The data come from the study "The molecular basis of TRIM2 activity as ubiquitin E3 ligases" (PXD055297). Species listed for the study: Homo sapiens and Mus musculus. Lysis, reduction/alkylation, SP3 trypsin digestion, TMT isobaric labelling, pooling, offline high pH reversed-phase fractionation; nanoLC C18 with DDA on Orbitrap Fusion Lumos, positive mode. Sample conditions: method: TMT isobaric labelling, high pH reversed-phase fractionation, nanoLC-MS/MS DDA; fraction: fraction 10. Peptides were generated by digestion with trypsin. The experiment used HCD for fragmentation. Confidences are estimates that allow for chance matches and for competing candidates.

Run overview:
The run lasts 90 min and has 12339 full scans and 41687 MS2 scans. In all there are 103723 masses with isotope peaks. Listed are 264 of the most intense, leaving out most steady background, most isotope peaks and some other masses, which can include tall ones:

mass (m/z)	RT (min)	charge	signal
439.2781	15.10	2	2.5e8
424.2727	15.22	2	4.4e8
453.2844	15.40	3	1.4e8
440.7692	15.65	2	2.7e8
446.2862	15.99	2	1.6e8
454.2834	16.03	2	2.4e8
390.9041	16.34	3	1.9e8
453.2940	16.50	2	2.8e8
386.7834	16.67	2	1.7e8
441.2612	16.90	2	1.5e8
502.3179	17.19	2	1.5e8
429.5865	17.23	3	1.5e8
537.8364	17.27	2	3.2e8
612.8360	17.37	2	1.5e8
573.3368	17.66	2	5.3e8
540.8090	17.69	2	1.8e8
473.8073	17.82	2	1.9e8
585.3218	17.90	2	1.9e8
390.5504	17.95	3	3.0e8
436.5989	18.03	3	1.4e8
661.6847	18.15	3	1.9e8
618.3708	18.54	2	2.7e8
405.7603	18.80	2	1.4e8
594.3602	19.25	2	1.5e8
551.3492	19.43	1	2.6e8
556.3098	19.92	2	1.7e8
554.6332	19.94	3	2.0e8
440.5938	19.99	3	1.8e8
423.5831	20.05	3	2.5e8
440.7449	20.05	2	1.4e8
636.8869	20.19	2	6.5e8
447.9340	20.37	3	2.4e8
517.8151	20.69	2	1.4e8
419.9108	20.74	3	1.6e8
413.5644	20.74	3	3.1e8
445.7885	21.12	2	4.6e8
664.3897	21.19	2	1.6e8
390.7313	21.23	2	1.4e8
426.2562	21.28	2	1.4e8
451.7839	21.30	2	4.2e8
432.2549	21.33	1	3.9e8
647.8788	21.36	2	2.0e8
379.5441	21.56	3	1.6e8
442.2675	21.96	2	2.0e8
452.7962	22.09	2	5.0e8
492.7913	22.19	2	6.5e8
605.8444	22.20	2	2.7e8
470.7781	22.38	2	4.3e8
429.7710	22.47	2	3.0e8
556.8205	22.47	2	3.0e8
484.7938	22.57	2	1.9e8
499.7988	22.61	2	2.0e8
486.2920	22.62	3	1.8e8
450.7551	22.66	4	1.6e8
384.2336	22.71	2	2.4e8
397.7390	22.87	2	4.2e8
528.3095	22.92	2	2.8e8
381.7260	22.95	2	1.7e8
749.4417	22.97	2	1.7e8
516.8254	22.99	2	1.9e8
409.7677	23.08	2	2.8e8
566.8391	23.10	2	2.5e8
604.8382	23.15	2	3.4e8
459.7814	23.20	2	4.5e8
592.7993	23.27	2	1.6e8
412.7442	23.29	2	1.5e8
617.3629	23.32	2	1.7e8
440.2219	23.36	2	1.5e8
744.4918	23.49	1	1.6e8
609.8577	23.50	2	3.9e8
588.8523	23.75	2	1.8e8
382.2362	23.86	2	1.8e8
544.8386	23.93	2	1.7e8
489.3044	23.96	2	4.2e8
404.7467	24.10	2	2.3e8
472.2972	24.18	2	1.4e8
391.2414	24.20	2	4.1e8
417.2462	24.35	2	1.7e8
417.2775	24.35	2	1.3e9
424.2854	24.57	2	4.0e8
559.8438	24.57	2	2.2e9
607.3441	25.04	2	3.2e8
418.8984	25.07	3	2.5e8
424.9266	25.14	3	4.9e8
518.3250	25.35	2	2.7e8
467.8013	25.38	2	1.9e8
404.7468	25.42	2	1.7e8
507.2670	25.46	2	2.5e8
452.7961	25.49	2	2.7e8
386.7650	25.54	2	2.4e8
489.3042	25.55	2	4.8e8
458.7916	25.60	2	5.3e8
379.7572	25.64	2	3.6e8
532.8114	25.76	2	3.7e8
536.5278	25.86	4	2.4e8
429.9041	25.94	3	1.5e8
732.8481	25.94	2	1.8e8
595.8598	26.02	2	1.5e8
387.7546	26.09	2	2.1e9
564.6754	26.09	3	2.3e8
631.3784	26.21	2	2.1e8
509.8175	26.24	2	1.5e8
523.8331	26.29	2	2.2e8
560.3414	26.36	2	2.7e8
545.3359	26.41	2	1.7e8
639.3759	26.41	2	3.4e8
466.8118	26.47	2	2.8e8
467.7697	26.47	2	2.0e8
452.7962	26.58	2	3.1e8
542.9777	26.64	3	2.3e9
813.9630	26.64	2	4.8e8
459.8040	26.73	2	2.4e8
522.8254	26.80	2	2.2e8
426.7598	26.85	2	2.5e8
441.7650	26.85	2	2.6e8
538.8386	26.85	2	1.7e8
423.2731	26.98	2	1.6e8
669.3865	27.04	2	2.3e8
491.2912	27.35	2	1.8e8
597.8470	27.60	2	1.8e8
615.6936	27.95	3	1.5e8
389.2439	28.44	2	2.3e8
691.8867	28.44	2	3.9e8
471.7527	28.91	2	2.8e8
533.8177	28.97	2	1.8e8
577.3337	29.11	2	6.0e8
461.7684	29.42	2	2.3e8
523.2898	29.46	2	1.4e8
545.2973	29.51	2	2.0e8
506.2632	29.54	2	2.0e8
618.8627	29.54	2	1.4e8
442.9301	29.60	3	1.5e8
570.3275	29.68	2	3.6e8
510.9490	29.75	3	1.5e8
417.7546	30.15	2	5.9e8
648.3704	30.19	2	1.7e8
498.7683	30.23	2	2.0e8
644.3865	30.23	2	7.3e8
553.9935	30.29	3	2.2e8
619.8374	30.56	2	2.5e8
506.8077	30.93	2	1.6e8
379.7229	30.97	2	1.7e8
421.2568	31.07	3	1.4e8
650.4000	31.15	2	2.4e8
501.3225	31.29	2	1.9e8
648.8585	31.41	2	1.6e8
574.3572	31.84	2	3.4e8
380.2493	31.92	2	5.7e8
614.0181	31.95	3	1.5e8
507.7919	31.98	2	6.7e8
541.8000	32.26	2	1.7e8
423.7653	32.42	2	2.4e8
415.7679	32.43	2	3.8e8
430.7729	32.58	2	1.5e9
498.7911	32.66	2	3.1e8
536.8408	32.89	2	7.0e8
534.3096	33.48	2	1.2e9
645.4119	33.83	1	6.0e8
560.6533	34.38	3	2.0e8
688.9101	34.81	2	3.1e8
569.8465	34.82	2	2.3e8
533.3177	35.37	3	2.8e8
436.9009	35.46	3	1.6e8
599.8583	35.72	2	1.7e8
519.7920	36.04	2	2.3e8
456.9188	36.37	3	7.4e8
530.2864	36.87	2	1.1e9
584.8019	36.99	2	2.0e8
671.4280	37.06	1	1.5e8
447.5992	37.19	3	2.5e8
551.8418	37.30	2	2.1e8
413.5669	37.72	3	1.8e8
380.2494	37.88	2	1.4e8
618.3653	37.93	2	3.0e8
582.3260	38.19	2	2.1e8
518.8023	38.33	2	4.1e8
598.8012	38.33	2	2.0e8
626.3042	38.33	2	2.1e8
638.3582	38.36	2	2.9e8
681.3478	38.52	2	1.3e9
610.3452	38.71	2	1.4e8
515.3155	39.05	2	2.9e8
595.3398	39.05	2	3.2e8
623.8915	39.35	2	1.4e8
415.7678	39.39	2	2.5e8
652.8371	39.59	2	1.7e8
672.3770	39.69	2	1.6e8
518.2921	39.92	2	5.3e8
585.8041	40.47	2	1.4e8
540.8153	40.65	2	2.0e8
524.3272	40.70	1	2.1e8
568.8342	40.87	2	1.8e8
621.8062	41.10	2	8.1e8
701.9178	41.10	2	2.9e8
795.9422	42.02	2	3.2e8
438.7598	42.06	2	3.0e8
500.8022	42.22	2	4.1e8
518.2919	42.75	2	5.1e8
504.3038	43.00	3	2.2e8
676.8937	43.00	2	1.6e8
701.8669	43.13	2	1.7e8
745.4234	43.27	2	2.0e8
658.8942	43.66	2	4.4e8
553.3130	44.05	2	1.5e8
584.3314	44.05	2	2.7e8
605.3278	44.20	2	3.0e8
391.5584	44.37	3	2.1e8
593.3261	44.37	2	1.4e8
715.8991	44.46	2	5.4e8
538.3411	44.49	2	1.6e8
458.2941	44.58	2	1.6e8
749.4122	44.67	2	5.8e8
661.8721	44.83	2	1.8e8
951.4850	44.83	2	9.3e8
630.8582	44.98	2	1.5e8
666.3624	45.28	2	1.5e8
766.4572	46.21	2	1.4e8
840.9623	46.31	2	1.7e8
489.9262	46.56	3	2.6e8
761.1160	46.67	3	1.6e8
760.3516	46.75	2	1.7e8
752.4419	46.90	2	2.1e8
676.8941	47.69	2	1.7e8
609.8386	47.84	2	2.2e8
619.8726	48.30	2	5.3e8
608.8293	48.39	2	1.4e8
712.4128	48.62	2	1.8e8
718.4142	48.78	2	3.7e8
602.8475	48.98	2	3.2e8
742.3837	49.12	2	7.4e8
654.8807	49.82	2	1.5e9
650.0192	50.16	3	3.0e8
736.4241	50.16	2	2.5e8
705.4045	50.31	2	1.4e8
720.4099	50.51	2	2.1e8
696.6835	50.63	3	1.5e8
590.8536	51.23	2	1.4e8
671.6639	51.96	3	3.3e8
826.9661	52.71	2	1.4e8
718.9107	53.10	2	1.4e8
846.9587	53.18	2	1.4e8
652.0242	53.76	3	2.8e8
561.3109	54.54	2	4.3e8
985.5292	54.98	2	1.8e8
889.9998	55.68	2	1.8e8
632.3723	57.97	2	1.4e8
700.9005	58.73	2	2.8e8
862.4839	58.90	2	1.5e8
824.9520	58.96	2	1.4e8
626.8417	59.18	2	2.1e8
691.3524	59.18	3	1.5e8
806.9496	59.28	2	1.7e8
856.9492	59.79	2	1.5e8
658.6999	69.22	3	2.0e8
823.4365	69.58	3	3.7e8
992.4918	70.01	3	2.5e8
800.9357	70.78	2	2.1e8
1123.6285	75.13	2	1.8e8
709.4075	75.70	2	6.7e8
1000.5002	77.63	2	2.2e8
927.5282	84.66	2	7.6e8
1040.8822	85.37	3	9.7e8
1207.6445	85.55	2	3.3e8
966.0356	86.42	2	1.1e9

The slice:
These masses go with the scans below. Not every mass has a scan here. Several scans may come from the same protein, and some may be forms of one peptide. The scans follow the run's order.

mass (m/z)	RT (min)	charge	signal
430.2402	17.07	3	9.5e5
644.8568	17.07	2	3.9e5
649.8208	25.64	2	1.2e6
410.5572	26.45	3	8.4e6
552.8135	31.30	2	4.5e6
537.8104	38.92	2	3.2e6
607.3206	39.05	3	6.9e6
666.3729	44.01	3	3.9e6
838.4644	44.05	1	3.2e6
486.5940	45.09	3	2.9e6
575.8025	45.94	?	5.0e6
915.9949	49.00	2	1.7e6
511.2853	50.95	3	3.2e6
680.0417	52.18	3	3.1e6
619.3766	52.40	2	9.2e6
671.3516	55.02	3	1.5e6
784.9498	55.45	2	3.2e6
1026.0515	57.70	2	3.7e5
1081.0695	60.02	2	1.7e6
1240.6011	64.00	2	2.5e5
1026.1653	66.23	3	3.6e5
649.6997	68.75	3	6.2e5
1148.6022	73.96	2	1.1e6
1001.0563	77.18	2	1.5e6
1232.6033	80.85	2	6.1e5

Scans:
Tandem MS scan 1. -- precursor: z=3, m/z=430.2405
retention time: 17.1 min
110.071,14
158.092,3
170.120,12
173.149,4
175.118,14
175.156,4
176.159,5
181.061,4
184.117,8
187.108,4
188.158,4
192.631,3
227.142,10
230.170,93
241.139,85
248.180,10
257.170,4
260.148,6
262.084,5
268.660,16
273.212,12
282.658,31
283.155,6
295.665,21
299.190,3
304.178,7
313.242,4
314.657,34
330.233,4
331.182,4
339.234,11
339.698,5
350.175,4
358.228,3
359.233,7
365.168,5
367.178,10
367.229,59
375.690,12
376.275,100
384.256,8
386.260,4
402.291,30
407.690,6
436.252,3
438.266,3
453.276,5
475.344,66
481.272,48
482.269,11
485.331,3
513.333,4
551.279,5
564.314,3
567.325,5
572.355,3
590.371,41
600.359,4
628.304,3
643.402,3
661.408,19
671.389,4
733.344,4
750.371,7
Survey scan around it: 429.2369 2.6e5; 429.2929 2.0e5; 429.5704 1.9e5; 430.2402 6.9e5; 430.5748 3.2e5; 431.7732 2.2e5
Likeliest peptide: [TMT6plex]-HNM[Oxidation]ADVK[TMT6plex] (confidence 0.99)
Ions assigned:
110.071	immonium H
184.117	b1++
230.170	cleaved tag
241.139	b2++
262.084	internal-NM[Oxidation]
314.657	b3++
339.234	a1
350.175	b4++
367.229	b1
376.275	y1
407.690	b5++
453.276	a2
475.344	y2
481.272	b2
572.355	y3-H2O
590.371	y3
628.304	b3
643.402	y4-H2O
661.408	y4
750.371	b5-CH4SO

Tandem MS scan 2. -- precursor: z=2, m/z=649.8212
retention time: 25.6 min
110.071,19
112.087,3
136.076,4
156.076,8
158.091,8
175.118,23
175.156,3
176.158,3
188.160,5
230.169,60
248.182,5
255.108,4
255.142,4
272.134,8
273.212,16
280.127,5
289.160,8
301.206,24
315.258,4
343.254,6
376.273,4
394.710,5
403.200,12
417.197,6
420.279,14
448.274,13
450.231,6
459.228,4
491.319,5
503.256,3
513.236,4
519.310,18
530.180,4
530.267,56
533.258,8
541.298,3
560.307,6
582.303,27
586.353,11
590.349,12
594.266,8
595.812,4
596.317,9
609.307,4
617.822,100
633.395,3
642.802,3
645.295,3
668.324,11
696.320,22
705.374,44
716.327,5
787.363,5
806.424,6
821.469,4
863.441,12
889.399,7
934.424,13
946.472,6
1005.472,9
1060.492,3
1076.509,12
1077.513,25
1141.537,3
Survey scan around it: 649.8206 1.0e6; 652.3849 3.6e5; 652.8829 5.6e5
Likeliest peptide: [TMT6plex]-AFAADTGM[Oxidation]NR (confidence 0.99)
Ions assigned:
112.087	immonium R-NH3
158.091	y1-NH3
175.118	y1
230.169	cleaved tag
272.134	y2-NH3
273.212	a1
289.160	y2
301.206	b1
420.279	a2
448.274	b2
491.319	a3
519.310	b3
530.267	y5-CH4SO
590.349	b4
594.266	y5
617.822	precursor-CH4SO++
645.295	y6-CH4SO
705.374	b5
716.327	y7-CH4SO
787.363	y8-CH4SO
806.424	b6
863.441	b7

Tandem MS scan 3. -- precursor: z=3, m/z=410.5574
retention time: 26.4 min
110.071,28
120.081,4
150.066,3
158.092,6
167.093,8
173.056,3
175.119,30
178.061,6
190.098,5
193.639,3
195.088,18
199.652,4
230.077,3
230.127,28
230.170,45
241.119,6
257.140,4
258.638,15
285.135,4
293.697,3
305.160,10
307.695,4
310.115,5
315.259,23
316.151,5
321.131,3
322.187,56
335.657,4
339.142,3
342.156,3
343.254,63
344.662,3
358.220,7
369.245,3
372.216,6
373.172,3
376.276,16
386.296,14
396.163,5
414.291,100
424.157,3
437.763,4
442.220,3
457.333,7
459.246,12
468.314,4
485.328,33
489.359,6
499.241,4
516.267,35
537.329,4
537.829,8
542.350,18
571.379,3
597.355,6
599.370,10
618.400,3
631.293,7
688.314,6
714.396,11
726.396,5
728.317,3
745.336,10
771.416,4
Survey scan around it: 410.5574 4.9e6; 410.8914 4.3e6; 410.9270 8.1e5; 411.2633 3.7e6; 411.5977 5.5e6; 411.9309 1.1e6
Likeliest peptide: [TMT6plex]-LAAGGDGHFR (confidence 0.99)
Ions assigned:
110.071	immonium H
120.081	immonium F
158.092	y1-NH3
167.093	internal-GH-CO
173.056	internal-GD
175.119	y1
195.088	internal-GH
230.077	internal-GGD
230.127	y3++
230.170	cleaved tag
257.140	internal-HF-CO
258.638	y4++
285.135	internal-HF
305.160	y2-NH3
310.115	internal-DGH
315.259	a1
316.151	y5++
322.187	y2
335.657	y6-H2O++
342.156	internal-GHF
343.254	b1
344.662	y6++
373.172	y7++
386.296	a2
414.291	b2
442.220	y3-NH3
457.333	a3
459.246	y3
485.328	b3
499.241	y4-NH3
516.267	y4
542.350	b4
571.379	a5
599.370	b5
631.293	y5
688.314	y6
714.396	b6
728.317	y7-NH3
745.336	y7
771.416	b7

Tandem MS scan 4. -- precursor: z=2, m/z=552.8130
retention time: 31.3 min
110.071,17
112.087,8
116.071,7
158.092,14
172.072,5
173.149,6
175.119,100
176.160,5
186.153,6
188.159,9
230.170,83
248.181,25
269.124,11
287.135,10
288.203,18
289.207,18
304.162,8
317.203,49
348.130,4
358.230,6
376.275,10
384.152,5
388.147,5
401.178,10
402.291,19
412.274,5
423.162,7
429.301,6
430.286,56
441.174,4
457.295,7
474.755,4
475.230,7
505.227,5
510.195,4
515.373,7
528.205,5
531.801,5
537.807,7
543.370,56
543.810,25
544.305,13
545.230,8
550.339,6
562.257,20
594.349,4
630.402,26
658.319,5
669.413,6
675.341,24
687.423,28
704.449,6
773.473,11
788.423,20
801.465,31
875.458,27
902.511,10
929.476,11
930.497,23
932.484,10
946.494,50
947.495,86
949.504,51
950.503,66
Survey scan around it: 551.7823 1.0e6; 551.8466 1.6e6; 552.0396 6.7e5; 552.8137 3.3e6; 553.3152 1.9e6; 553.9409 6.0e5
Likeliest peptide: [TMT6plex]-SILSGNER (confidence 0.99)
Ions assigned:
112.087	immonium R-NH3
158.092	y1-NH3
172.072	internal-GN
175.119	y1
230.170	cleaved tag
287.135	y2-NH3
289.207	a1
304.162	y2
317.203	b1
388.147	internal-SGNE
401.178	y3-NH3
402.291	a2
412.274	b2-H2O
430.286	b2
475.230	y4
515.373	a3
543.370	b3
543.810	precursor-H2O++
544.305	precursor-NH3++
545.230	y5-NH3
562.257	y5
630.402	b4
658.319	y6-NH3
669.413	b5-H2O
675.341	y6
687.423	b5
773.473	a6
788.423	y7
801.465	b6

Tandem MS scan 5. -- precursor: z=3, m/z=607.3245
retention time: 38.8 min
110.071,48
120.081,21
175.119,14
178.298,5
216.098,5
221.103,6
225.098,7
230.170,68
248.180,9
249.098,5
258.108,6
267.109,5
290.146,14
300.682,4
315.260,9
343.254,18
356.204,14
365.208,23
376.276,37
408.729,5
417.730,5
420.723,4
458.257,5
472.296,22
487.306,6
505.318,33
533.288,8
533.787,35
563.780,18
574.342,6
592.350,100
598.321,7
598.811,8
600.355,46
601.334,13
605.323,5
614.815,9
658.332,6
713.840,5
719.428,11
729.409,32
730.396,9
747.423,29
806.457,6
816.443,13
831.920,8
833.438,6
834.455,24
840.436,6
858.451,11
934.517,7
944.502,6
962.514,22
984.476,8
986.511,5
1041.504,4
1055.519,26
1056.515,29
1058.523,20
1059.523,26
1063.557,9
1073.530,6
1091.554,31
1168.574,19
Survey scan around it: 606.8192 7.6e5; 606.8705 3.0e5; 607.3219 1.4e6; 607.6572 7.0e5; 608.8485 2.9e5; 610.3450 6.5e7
Likeliest peptide: [TMT6plex]-IEQFSQEHSEK[TMT6plex] (confidence 0.99)
Ions assigned:
110.071	immonium H
120.081	immonium F
216.098	internal-SQ
225.098	internal-HS
230.170	cleaved tag
249.098	internal-EH-H2O
258.108	internal-EQ
267.109	internal-EH
315.260	a1
343.254	b1
356.204	y4-H2O++
365.208	y4++
376.276	y1
420.723	y5-H2O++
472.296	b2
487.306	y2-H2O
505.318	y2
574.342	y3-H2O
592.350	y3
600.355	b3
614.815	b8++
658.332	b9++
713.840	b10-H2O++
719.428	a4
729.409	y4
730.396	b4-NH3
747.423	b4
806.457	a5
816.443	b5-H2O
834.455	b5
840.436	y5-H2O
858.451	y5
934.517	a6
944.502	b6-H2O
962.514	b6
986.511	y6
1056.515	y7-NH3
1063.557	a7
1091.554	b7

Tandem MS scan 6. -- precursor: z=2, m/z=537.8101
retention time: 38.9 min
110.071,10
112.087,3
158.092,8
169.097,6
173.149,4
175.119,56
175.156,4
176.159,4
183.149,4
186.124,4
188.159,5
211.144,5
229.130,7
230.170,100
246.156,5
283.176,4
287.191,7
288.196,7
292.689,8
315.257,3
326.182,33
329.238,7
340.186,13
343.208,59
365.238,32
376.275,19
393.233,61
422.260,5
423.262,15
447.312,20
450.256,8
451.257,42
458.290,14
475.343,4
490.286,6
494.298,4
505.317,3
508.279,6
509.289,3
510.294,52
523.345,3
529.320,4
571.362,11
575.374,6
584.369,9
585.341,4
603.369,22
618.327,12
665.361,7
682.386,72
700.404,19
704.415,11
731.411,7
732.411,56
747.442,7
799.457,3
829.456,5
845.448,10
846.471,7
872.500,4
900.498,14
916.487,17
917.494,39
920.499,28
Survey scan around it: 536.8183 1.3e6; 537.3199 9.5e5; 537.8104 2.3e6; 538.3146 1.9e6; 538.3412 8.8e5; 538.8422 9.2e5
Likeliest peptide: [TMT6plex]-YPLEPAR (confidence 0.98)
Ions assigned:
112.087	immonium R-NH3
158.092	y1-NH3
169.097	internal-PA
175.119	y1
183.149	internal-PL-CO
211.144	internal-PL
229.130	y2-NH3
230.170	cleaved tag
246.156	y2
326.182	y3-NH3
340.186	internal-PLE
343.208	y3
365.238	a1
393.233	b1
490.286	b2
508.279	internal-PLEPA
575.374	a3
603.369	b3
665.361	y6-NH3
682.386	y6
704.415	a4
732.411	b4
829.456	b5
900.498	b6

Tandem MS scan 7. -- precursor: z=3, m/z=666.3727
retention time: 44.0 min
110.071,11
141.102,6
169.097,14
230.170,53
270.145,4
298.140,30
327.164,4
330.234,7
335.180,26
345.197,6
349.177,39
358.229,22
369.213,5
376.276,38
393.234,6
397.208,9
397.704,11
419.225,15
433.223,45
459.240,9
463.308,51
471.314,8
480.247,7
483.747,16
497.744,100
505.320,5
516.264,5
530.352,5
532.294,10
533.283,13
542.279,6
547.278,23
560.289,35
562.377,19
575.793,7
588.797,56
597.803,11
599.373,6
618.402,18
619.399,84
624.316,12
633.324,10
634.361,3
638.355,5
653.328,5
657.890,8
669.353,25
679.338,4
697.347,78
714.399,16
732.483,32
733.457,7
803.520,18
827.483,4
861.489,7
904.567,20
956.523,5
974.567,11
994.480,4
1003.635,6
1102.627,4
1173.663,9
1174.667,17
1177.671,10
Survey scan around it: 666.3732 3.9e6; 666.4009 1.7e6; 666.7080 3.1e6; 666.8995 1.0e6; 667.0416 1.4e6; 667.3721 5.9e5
Likeliest peptide: [TMT6plex]-DNTHPAEVTALGVSK[TMT6plex] (confidence 0.99)
Ions assigned:
110.071	immonium H
141.102	internal-PA-CO
169.097	internal-PA
230.170	cleaved tag
298.140	internal-PAE
345.197	b1
349.177	b4++
358.229	y5-NH3++
376.276	y1
397.208	internal-PAEV
397.704	b5++
433.223	b6++
459.240	b2
463.308	y2
497.744	b7++
532.294	a3
542.279	b3-H2O
547.278	b8++
560.289	b3
562.377	y3
588.797	b9-H2O++
597.803	b9++
619.399	y4
624.316	b10-H2O++
633.324	b10++
669.353	a4
679.338	b4-H2O
697.347	b4
732.483	y5
803.520	y6
904.567	y7
994.480	b7
1003.635	y8
Likely interfering peptide: [TMT6plex]-NQELLEK[TMT6plex] (2+), giving y2 505.320, y3 618.402, b4 714.399, b5 827.483, b6 956.523

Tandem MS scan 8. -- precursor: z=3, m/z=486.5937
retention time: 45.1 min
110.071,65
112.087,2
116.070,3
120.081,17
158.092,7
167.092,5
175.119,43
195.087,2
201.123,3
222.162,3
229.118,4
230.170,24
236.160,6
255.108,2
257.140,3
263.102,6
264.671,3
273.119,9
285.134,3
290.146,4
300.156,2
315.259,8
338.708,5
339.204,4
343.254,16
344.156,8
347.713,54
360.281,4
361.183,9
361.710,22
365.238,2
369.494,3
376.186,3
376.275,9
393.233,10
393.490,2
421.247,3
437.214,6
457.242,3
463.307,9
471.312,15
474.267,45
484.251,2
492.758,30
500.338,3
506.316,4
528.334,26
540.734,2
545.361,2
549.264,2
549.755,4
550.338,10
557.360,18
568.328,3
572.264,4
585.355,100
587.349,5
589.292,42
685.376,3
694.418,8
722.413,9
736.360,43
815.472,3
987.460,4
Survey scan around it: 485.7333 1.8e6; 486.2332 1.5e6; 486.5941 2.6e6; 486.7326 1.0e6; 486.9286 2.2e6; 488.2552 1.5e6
Likeliest peptide: [TMT6plex]-LQGGHFDLADR (confidence 0.99)
Ions assigned:
110.071	immonium H
112.087	immonium R-NH3
120.081	immonium F
158.092	y1-NH3
167.092	internal-GH-CO
175.119	y1
195.087	internal-GH
201.123	internal-DL-CO
229.118	internal-DL
230.170	cleaved tag
257.140	internal-HF-CO
263.102	internal-FD
273.119	y2-NH3
285.134	internal-HF
290.146	y2
300.156	internal-DLA
315.259	a1
343.254	b1
344.156	y3-NH3
361.183	y3
361.710	b5++
376.186	internal-FDL
437.214	y7++
457.242	y4-NH3
471.312	b2
474.267	y4
492.758	b7++
500.338	a3
528.334	b3
549.264	y10-H2O++
549.755	y10-NH3++
557.360	a4
568.328	b4-NH3
572.264	y5-NH3
585.355	b4
589.292	y5
694.418	a5
722.413	b5
736.360	y6
987.460	y9

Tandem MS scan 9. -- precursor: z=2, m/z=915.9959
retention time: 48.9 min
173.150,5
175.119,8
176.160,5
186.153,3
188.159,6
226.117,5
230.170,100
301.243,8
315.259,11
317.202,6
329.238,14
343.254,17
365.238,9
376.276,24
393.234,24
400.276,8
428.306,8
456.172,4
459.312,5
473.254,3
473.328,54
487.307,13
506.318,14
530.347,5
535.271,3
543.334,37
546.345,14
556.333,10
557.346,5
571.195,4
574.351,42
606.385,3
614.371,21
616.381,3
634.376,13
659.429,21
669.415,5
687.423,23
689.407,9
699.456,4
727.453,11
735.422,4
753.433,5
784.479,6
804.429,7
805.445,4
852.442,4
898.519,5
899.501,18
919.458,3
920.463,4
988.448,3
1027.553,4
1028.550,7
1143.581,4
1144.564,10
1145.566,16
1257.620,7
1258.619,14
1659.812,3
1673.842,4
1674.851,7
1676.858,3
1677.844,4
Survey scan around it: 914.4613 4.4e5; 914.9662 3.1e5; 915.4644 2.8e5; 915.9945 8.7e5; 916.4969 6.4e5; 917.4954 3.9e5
Likeliest peptide: [TMT6plex]-LGSSLPQDDDTPK[TMT6plex] (confidence 0.99)
Ions assigned:
230.170	cleaved tag
315.259	a1
343.254	b1
376.276	y1
400.276	b2
456.172	internal-PQDD
459.312	a3
473.328	y2
487.307	b3
556.333	b4-H2O
557.346	y3-NH3
571.195	internal-PQDDD
659.429	a5
669.415	b5-H2O
687.423	b5
689.407	y4
784.479	b6
804.429	y5
919.458	y6
1027.553	b8
1144.564	y8
1257.620	b10

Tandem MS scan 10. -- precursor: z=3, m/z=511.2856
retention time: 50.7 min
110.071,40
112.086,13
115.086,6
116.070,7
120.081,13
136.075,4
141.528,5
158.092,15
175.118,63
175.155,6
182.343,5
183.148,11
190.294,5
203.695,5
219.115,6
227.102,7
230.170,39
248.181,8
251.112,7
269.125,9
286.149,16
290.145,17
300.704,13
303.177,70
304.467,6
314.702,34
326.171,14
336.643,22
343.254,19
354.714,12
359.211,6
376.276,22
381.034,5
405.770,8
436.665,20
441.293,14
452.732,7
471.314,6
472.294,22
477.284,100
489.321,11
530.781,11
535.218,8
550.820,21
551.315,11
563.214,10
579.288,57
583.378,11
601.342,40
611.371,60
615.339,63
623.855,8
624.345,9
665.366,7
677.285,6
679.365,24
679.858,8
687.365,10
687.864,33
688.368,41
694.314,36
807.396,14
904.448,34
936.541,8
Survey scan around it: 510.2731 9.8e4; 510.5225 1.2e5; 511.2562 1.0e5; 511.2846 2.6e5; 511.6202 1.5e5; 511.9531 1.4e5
Likeliest peptide: [TMT6plex]-LERPLDFEQR (confidence 0.99)
Ions assigned:
112.086	immonium R-NH3
120.081	immonium F
158.092	y1-NH3
175.118	y1
230.170	cleaved tag
286.149	y2-NH3
290.145	y4++
303.177	y2
314.702	b3++
326.171	internal-PLD
343.254	b1
354.714	b4-NH3++
452.732	y7++
472.294	b2
477.284	b6++
530.781	y8++
550.820	b7++
579.288	y4
611.371	b3-NH3
615.339	b8++
677.285	y5-NH3
679.365	b9++
694.314	y5
807.396	y6
904.448	y7
936.541	b6-NH3

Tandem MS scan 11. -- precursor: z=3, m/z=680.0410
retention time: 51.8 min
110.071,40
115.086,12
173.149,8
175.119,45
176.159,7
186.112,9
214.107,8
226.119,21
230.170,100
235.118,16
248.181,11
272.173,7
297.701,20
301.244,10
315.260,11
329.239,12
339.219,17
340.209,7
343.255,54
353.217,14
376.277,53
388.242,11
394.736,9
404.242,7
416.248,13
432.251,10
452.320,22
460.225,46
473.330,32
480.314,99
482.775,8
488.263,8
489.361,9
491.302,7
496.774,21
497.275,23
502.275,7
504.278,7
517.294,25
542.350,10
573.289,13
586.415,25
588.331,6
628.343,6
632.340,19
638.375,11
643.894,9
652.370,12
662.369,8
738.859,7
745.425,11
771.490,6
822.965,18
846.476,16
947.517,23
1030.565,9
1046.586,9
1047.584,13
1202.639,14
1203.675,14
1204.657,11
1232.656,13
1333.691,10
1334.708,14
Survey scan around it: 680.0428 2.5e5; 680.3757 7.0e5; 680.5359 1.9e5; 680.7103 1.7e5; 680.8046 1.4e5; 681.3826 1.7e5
Likeliest peptide: [TMT6plex]-IHPQTGEVTTLQTLDR (confidence 0.99)
Ions assigned:
110.071	immonium H
175.119	y1
230.170	cleaved tag
315.260	a1
343.255	b1
353.217	b4++
394.736	b5-H2O++
432.251	b6++
452.320	a2
480.314	b2
488.263	b7-NH3++
496.774	b7++
497.275	b7++ M+1
504.278	y4
632.340	y5
745.425	y6
846.476	y7
947.517	y8
1046.586	y9
1232.656	y11
1333.691	y12

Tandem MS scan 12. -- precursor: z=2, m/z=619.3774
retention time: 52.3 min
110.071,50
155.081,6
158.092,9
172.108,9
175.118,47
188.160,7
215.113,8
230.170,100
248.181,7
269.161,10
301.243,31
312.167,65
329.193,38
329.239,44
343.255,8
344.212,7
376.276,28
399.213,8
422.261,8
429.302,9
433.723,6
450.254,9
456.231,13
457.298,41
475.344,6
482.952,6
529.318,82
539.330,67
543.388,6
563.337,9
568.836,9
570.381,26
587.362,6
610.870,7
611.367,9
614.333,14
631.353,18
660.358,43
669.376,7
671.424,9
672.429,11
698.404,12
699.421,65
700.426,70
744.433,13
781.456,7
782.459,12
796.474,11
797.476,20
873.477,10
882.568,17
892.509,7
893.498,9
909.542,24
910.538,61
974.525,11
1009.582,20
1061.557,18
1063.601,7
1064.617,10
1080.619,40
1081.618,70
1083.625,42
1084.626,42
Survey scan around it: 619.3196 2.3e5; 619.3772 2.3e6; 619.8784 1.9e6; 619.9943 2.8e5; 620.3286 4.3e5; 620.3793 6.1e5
Likeliest peptide: [TMT6plex]-VQLEPIPGR (confidence 0.99)
Ions assigned:
158.092	y1-NH3
175.118	y1
215.113	y2-NH3
230.170	cleaved tag
301.243	a1
312.167	y3-NH3
329.193	y3
329.239	b1
429.302	a2
457.298	b2
539.330	y5
570.381	b3
671.424	a4
699.421	b4
781.456	y7
796.474	b5

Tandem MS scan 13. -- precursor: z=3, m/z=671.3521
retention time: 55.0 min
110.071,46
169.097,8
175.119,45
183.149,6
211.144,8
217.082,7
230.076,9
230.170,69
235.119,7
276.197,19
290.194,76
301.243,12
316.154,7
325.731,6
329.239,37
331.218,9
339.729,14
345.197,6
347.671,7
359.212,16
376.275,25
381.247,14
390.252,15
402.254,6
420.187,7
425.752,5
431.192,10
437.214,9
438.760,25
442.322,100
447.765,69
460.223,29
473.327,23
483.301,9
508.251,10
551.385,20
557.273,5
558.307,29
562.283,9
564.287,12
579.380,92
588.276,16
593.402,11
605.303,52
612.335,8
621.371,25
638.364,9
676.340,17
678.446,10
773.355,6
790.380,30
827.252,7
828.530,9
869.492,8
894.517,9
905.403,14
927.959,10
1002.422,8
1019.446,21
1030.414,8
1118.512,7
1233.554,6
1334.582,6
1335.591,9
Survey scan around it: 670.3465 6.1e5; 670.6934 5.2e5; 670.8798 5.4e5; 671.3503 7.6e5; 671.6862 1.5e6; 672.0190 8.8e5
Likeliest peptide: [TMT6plex]-VLHVTDVNDNAPAFDR (confidence 0.99)
Ions assigned:
110.071	immonium H
169.097	internal-AP
175.119	y1
217.082	internal-TD
230.076	internal-ND
230.170	cleaved tag
290.194	b3++
301.243	a1
329.239	b1
339.729	b4++
381.247	b5-H2O++
390.252	b5++
420.187	y3-NH3
431.192	internal-PAFD
437.214	y3
438.760	b6-H2O++
442.322	b2
447.765	b6++
508.251	y4
551.385	a3
579.380	b3
588.276	y5-NH3
605.303	y5
676.340	y6
678.446	b4
773.355	y7-NH3
790.380	y7
894.517	b6
905.403	y8
1002.422	y9-NH3
1019.446	y9
1118.512	y10
1233.554	y11
1334.582	y12
1335.591	y12 M+1

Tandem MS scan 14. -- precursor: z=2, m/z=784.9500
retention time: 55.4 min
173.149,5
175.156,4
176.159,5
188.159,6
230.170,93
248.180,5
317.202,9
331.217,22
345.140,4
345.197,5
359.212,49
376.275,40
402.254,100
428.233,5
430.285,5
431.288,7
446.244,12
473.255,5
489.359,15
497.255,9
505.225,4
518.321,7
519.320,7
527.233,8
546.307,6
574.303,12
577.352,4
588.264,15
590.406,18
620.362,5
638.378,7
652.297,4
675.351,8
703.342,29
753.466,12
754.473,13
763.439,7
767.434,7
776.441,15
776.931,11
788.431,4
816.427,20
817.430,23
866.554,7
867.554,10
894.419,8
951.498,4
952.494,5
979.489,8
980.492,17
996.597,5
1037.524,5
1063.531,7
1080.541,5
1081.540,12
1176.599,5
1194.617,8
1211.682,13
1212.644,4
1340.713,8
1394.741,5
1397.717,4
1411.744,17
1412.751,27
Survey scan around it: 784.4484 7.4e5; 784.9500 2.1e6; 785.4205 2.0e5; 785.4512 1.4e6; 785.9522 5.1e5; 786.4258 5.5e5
Likeliest peptide: [TMT6plex]-ESQELYTLK[TMT6plex] (confidence 0.99)
Ions assigned:
230.170	cleaved tag
331.217	a1
345.140	internal-SQE
359.212	b1
376.275	y1
428.233	b2-H2O
446.244	b2
489.359	y2
546.307	a3
574.303	b3
590.406	y3
675.351	a4
703.342	b4
753.466	y4
776.441	precursor-NH3++
788.431	a5
816.427	b5
866.554	y5
951.498	a6
979.489	b6
1080.541	b7
1176.599	b8-NH3

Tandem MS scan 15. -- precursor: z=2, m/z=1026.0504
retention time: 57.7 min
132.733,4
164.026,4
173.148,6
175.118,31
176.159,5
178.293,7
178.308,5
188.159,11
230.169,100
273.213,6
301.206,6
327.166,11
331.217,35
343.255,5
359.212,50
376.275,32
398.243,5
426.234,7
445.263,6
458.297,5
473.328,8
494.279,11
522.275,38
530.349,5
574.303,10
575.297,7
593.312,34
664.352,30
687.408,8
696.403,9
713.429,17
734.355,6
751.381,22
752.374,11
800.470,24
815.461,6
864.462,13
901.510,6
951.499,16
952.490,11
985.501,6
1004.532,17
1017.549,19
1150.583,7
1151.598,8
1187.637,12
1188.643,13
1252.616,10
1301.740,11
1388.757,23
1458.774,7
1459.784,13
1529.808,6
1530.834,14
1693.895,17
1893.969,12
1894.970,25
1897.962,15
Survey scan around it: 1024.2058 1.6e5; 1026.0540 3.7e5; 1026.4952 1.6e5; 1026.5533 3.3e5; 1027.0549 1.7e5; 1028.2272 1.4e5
Likeliest peptide: [TMT6plex]-EYAASLSAQSTPGTAVLR (confidence 0.99)
Ions assigned:
175.118	y1
230.169	cleaved tag
327.166	internal-PGTA
331.217	a1
359.212	b1
426.234	internal-PGTAV
494.279	a2
522.275	b2
575.297	b3-H2O
593.312	b3
664.352	b4
696.403	y7-NH3
713.429	y7
751.381	b5
864.462	b6
901.510	y9
951.499	b7
1004.532	b8-H2O
1017.549	precursor-NH3++
1150.583	b9
1187.637	y12
1188.643	y12 M+1
1458.774	y15
1529.808	y16

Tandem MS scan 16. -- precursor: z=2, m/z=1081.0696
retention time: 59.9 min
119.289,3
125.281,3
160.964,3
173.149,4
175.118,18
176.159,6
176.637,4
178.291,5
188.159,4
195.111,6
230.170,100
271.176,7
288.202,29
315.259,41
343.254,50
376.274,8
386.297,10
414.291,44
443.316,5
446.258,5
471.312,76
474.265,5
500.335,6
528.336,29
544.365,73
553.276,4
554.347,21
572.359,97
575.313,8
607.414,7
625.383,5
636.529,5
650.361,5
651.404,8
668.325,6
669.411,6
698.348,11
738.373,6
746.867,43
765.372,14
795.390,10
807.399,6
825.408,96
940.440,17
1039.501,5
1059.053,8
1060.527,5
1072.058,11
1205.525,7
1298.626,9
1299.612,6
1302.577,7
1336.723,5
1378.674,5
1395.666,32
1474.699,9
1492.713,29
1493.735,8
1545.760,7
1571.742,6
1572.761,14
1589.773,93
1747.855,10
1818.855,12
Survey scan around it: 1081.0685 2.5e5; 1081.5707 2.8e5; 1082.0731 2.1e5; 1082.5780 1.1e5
Likeliest peptide: [TMT6plex]-LAGTPPPGTTVDSYTGEIR (confidence 0.99)
Ions assigned:
175.118	y1
195.111	internal-PP
230.170	cleaved tag
271.176	y2-NH3
288.202	y2
315.259	a1
343.254	b1
386.297	a2
414.291	b2
443.316	a3
471.312	b3
474.265	y4
544.365	a4
554.347	b4-H2O
572.359	b4
575.313	y5
651.404	b5-H2O
669.411	b5
698.348	y13++
738.373	y6
746.867	y14++
795.390	y15++
807.399	y7-H2O
825.408	y7
940.440	y8
1039.501	y9
1072.058	precursor-H2O++
1298.626	y12
1336.723	b12
1395.666	y13
1474.699	y14-H2O
1492.713	y14
1572.761	y15-NH3
1589.773	y15
1747.855	y17

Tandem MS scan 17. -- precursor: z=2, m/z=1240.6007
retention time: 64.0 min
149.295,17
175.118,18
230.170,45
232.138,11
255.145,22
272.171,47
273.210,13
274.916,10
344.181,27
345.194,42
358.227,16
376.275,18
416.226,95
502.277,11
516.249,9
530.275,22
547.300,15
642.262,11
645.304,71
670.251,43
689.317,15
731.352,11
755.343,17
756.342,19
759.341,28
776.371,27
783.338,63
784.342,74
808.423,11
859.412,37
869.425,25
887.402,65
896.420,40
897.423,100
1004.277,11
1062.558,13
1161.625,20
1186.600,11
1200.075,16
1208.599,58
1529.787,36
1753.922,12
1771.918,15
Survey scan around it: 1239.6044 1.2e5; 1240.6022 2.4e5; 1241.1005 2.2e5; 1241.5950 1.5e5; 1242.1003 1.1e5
Likeliest peptide: [TMT6plex]-DANDNQPSM[Oxidation]TVIFLSADGSPR (confidence 0.99)
Ions assigned:
175.118	y1
230.170	cleaved tag
255.145	y2-NH3
272.171	y2
345.194	b1
416.226	y4
502.277	a3
530.275	b3
645.304	b4
689.317	y7
731.352	a5
759.341	b5
859.412	a6
887.402	b6
1062.558	y10
1161.625	y11
1208.599	precursor-CH4SO++
1529.787	y15-CH4SO

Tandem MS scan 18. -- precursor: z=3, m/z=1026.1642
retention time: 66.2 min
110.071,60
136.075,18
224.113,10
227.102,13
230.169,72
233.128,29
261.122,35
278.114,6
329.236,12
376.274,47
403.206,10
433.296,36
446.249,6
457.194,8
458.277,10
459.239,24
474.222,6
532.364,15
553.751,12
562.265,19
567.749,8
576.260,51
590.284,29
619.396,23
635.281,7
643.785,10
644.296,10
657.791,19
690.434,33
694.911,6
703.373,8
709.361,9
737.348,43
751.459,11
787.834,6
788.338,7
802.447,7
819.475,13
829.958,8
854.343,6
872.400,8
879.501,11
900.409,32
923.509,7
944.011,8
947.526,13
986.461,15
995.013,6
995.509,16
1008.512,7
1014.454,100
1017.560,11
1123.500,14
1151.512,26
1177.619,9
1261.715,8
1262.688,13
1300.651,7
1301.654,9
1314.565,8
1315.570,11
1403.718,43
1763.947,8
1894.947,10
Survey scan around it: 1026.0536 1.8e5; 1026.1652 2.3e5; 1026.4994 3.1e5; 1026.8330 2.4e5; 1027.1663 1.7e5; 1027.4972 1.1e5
Likeliest peptide: [TMT6plex]-NDMFYNHYPYVPETEQEASVGK[TMT6plex] (confidence 0.99)
Ions assigned:
110.071	immonium H
136.075	immonium Y
227.102	internal-PE
230.169	cleaved tag
233.128	internal-YP-CO
261.122	internal-YP
278.114	internal-YN
376.274	y1
433.296	y2
457.194	internal-PETE
459.239	b2
532.364	y3
567.749	b7-NH3++
576.260	b7++
590.284	b3
619.396	y4
657.791	b8++
690.434	y5
737.348	b4
802.447	y6-NH3
819.475	y6
900.409	b5
947.526	y7
986.461	a6
1014.454	b6
1151.512	b7
1177.619	y9
1314.565	b8
1315.570	b8 M+1
1403.718	y11

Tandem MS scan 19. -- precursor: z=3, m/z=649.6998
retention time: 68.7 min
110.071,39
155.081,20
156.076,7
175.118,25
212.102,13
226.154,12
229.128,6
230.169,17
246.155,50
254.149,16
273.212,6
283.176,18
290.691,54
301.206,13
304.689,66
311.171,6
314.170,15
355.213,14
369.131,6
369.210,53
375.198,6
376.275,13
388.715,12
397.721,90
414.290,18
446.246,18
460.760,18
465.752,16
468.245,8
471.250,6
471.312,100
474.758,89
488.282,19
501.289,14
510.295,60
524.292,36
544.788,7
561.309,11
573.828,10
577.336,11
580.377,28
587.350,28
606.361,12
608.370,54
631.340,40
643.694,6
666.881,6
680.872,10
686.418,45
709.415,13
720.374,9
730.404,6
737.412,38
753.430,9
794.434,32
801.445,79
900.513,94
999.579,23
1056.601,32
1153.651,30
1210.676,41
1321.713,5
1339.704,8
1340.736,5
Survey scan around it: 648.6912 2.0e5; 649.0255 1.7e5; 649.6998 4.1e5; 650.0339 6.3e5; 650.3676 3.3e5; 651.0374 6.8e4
Likeliest peptide: [TMT6plex]-ALGHEGPGVVDVVLEAR (confidence 0.99)
Ions assigned:
110.071	immonium H
155.081	internal-GP
175.118	y1
212.102	internal-GPG
229.128	y2-NH3
230.169	cleaved tag
246.155	y2
254.149	internal-PGV
273.212	a1
301.206	b1
304.689	b4++
311.171	internal-GPGV
314.170	internal-VVD
369.210	b5++
375.198	y3
388.715	b6-H2O++
397.721	b6++
414.290	b2
446.246	b7++
465.752	b8-H2O++
468.245	internal-PGVVD
471.250	y4-NH3
471.312	b3
474.758	b8++
488.282	y4
524.292	b9++
573.828	b10++
577.336	y11++
580.377	a4
587.350	y5
608.370	b4
631.340	b11++
643.694	precursor-H2O+++
680.872	b12++
686.418	y6
709.415	a5
730.404	b13++
737.412	b5
794.434	b6
801.445	y7
900.513	y8
999.579	y9
1056.601	y10
1153.651	y11
1210.676	y12
1321.713	y13-H2O

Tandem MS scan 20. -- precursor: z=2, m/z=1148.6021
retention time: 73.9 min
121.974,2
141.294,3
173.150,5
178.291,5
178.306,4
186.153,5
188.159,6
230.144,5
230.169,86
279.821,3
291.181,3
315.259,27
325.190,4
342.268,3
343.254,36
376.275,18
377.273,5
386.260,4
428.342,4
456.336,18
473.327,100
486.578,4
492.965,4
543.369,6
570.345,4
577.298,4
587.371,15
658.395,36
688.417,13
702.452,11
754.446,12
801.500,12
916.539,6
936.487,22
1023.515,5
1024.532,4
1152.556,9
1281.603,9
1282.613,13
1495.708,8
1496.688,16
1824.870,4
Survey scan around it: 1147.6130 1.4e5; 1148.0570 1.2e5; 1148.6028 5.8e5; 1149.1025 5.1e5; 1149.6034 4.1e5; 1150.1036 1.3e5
Likeliest peptide: [TMT6plex]-ILSDYDSEEVDLTNPK[TMT6plex] (confidence 0.99)
Ions assigned:
230.169	cleaved tag
315.259	a1
343.254	b1
376.275	y1
428.342	a2
456.336	b2
473.327	y2
543.369	b3
570.345	y3-NH3
587.371	y3
658.395	b4
688.417	y4
801.500	y5
916.539	y6
936.487	b6
1023.515	b7
1152.556	b8
1281.603	b9
1282.613	b9 M+1
1495.708	b11

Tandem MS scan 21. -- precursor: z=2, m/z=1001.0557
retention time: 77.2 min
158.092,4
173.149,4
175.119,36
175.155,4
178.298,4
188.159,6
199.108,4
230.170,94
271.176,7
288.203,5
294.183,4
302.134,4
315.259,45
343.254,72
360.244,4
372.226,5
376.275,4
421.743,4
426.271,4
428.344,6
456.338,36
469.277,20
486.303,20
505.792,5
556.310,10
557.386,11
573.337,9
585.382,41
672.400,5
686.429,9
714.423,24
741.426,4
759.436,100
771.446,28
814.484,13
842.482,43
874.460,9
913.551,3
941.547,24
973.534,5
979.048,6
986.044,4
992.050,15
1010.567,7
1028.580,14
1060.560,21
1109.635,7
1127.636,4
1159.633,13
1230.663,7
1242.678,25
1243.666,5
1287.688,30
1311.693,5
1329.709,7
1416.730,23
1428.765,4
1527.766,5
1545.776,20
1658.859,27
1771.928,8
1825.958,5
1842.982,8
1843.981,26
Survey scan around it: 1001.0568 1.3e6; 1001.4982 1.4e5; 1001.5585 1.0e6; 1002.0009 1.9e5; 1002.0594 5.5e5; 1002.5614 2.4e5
Likeliest peptide: [TMT6plex]-LLEEGAVSVDSVSPTLR (confidence 0.99)
Ions assigned:
158.092	y1-NH3
175.119	y1
199.108	internal-PT
230.170	cleaved tag
271.176	y2-NH3
288.203	y2
302.134	internal-SVD
315.259	a1
343.254	b1
372.226	y3-NH3
428.344	a2
456.338	b2
469.277	y4-NH3
486.303	y4
556.310	y5-NH3
557.386	a3
573.337	y5
585.382	b3
672.400	y6
686.429	a4
714.423	b4
741.426	y7-H2O
759.436	y7
771.446	b5
814.484	a6
842.482	b6
874.460	y8
913.551	a7
941.547	b7
973.534	y9
992.050	precursor-H2O++
1010.567	b8-H2O
1028.580	b8
1060.560	y10
1109.635	b9-H2O
1159.633	y11
1230.663	y12
1242.678	b10
1287.688	y13
1311.693	b11-H2O
1329.709	b11
1416.730	y14
1428.765	b12
1527.766	y15-H2O
1545.776	y15
1658.859	y16

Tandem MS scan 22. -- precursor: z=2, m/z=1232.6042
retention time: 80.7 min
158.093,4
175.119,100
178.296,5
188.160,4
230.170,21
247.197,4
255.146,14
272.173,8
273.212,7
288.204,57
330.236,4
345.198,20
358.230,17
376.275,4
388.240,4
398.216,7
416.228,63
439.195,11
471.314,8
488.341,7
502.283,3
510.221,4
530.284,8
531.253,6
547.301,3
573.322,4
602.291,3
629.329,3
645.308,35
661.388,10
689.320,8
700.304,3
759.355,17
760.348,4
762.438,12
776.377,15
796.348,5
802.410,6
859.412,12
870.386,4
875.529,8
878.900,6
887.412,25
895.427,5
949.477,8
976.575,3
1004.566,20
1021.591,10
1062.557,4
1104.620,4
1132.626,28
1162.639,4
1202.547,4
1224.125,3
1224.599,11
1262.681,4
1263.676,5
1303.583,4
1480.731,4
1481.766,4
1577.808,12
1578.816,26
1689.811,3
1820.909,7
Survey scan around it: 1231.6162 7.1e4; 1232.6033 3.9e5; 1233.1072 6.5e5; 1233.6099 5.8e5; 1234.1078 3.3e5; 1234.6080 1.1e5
Compared with scan 17, this peptide measures about 15.99 Da lighter. The peaks in common include scan 17's b3, b4, b5, b6, y1, y2, y7 and y10.
Likeliest peptide: [TMT6plex]-DANDNQPSMTVIFLSADGSPR (confidence 0.99)
Ions assigned:
158.093	y1-NH3
175.119	y1
230.170	cleaved tag
255.146	y2-NH3
272.173	y2
345.198	b1
388.240	a2
398.216	y4-H2O
416.228	b2
502.283	a3
530.284	b3
531.253	y5
602.291	y6
645.308	b4
689.320	y7
759.355	b5
802.410	y8
859.412	a6
870.386	b6-NH3
887.412	b6
949.477	y9
1062.557	y10
1202.547	b9
1262.681	y12
1263.676	y12 M+1
1303.583	b10
1480.731	y14
1577.808	y15

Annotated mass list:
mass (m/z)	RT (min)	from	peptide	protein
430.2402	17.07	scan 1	[TMT6plex]-HNM[Oxidation]ADVK[TMT6plex]	Wdfy3
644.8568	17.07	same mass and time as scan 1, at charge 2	[TMT6plex]-HNM[Oxidation]ADVK[TMT6plex]	Wdfy3
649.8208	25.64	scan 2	[TMT6plex]-AFAADTGM[Oxidation]NR	Wdfy3
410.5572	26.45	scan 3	[TMT6plex]-LAAGGDGHFR	Dchs1
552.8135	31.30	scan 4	[TMT6plex]-SILSGNER	Dchs1
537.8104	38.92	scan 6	[TMT6plex]-YPLEPAR	Dchs1
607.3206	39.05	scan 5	[TMT6plex]-IEQFSQEHSEK[TMT6plex]	Cwf19l2
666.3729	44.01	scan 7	[TMT6plex]-DNTHPAEVTALGVSK[TMT6plex]	Wdfy3
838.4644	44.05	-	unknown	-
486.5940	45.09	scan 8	[TMT6plex]-LQGGHFDLADR	Wdfy3
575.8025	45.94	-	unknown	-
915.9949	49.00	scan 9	[TMT6plex]-LGSSLPQDDDTPK[TMT6plex]	Tacc2
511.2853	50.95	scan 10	[TMT6plex]-LERPLDFEQR	Dchs1
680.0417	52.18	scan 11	[TMT6plex]-IHPQTGEVTTLQTLDR	Dchs1
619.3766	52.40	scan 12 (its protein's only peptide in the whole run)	[TMT6plex]-VQLEPIPGR	Dguok (rests on one peptide)
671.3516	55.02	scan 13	[TMT6plex]-VLHVTDVNDNAPAFDR	Dchs1
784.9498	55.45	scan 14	[TMT6plex]-ESQELYTLK[TMT6plex]	Dchs1
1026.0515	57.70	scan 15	[TMT6plex]-EYAASLSAQSTPGTAVLR	Dchs1
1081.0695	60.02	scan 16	[TMT6plex]-LAGTPPPGTTVDSYTGEIR	Dchs1
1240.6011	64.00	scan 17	[TMT6plex]-DANDNQPSM[Oxidation]TVIFLSADGSPR	Dchs1
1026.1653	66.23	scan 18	[TMT6plex]-NDMFYNHYPYVPETEQEASVGK[TMT6plex]	Wdfy3
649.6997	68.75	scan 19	[TMT6plex]-ALGHEGPGVVDVVLEAR	Dchs1
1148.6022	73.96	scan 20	[TMT6plex]-ILSDYDSEEVDLTNPK[TMT6plex]	Wdfy3
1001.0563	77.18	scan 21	[TMT6plex]-LLEEGAVSVDSVSPTLR	Wdfy3
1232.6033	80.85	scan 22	[TMT6plex]-DANDNQPSMTVIFLSADGSPR	Dchs1

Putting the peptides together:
- Scans 1, 2, 7, 8, 18, 20 and 21: 7 peptides of WD repeat and FYVE domain-containing protein 3 (Wdfy3, Q6VNB8). These scans cover residues 747-763, 1930-1939, 2386-2407, 2714-2729, 2795-2805, 2820-2826 and 3388-3402 of its 3508 residues.
- Scans 3, 4, 6, 10, 11, 13, 14, 15, 16, 17, 19 and 22: 11 peptides of Protocadherin-16 (Dchs1, E9PVD3). These scans cover residues 156-162, 310-319, 348-368, 453-468, 683-700, 1057-1065, 1150-1165, 1577-1586, 1996-2014, 2098-2105 and 2432-2448 of its 3291 residues.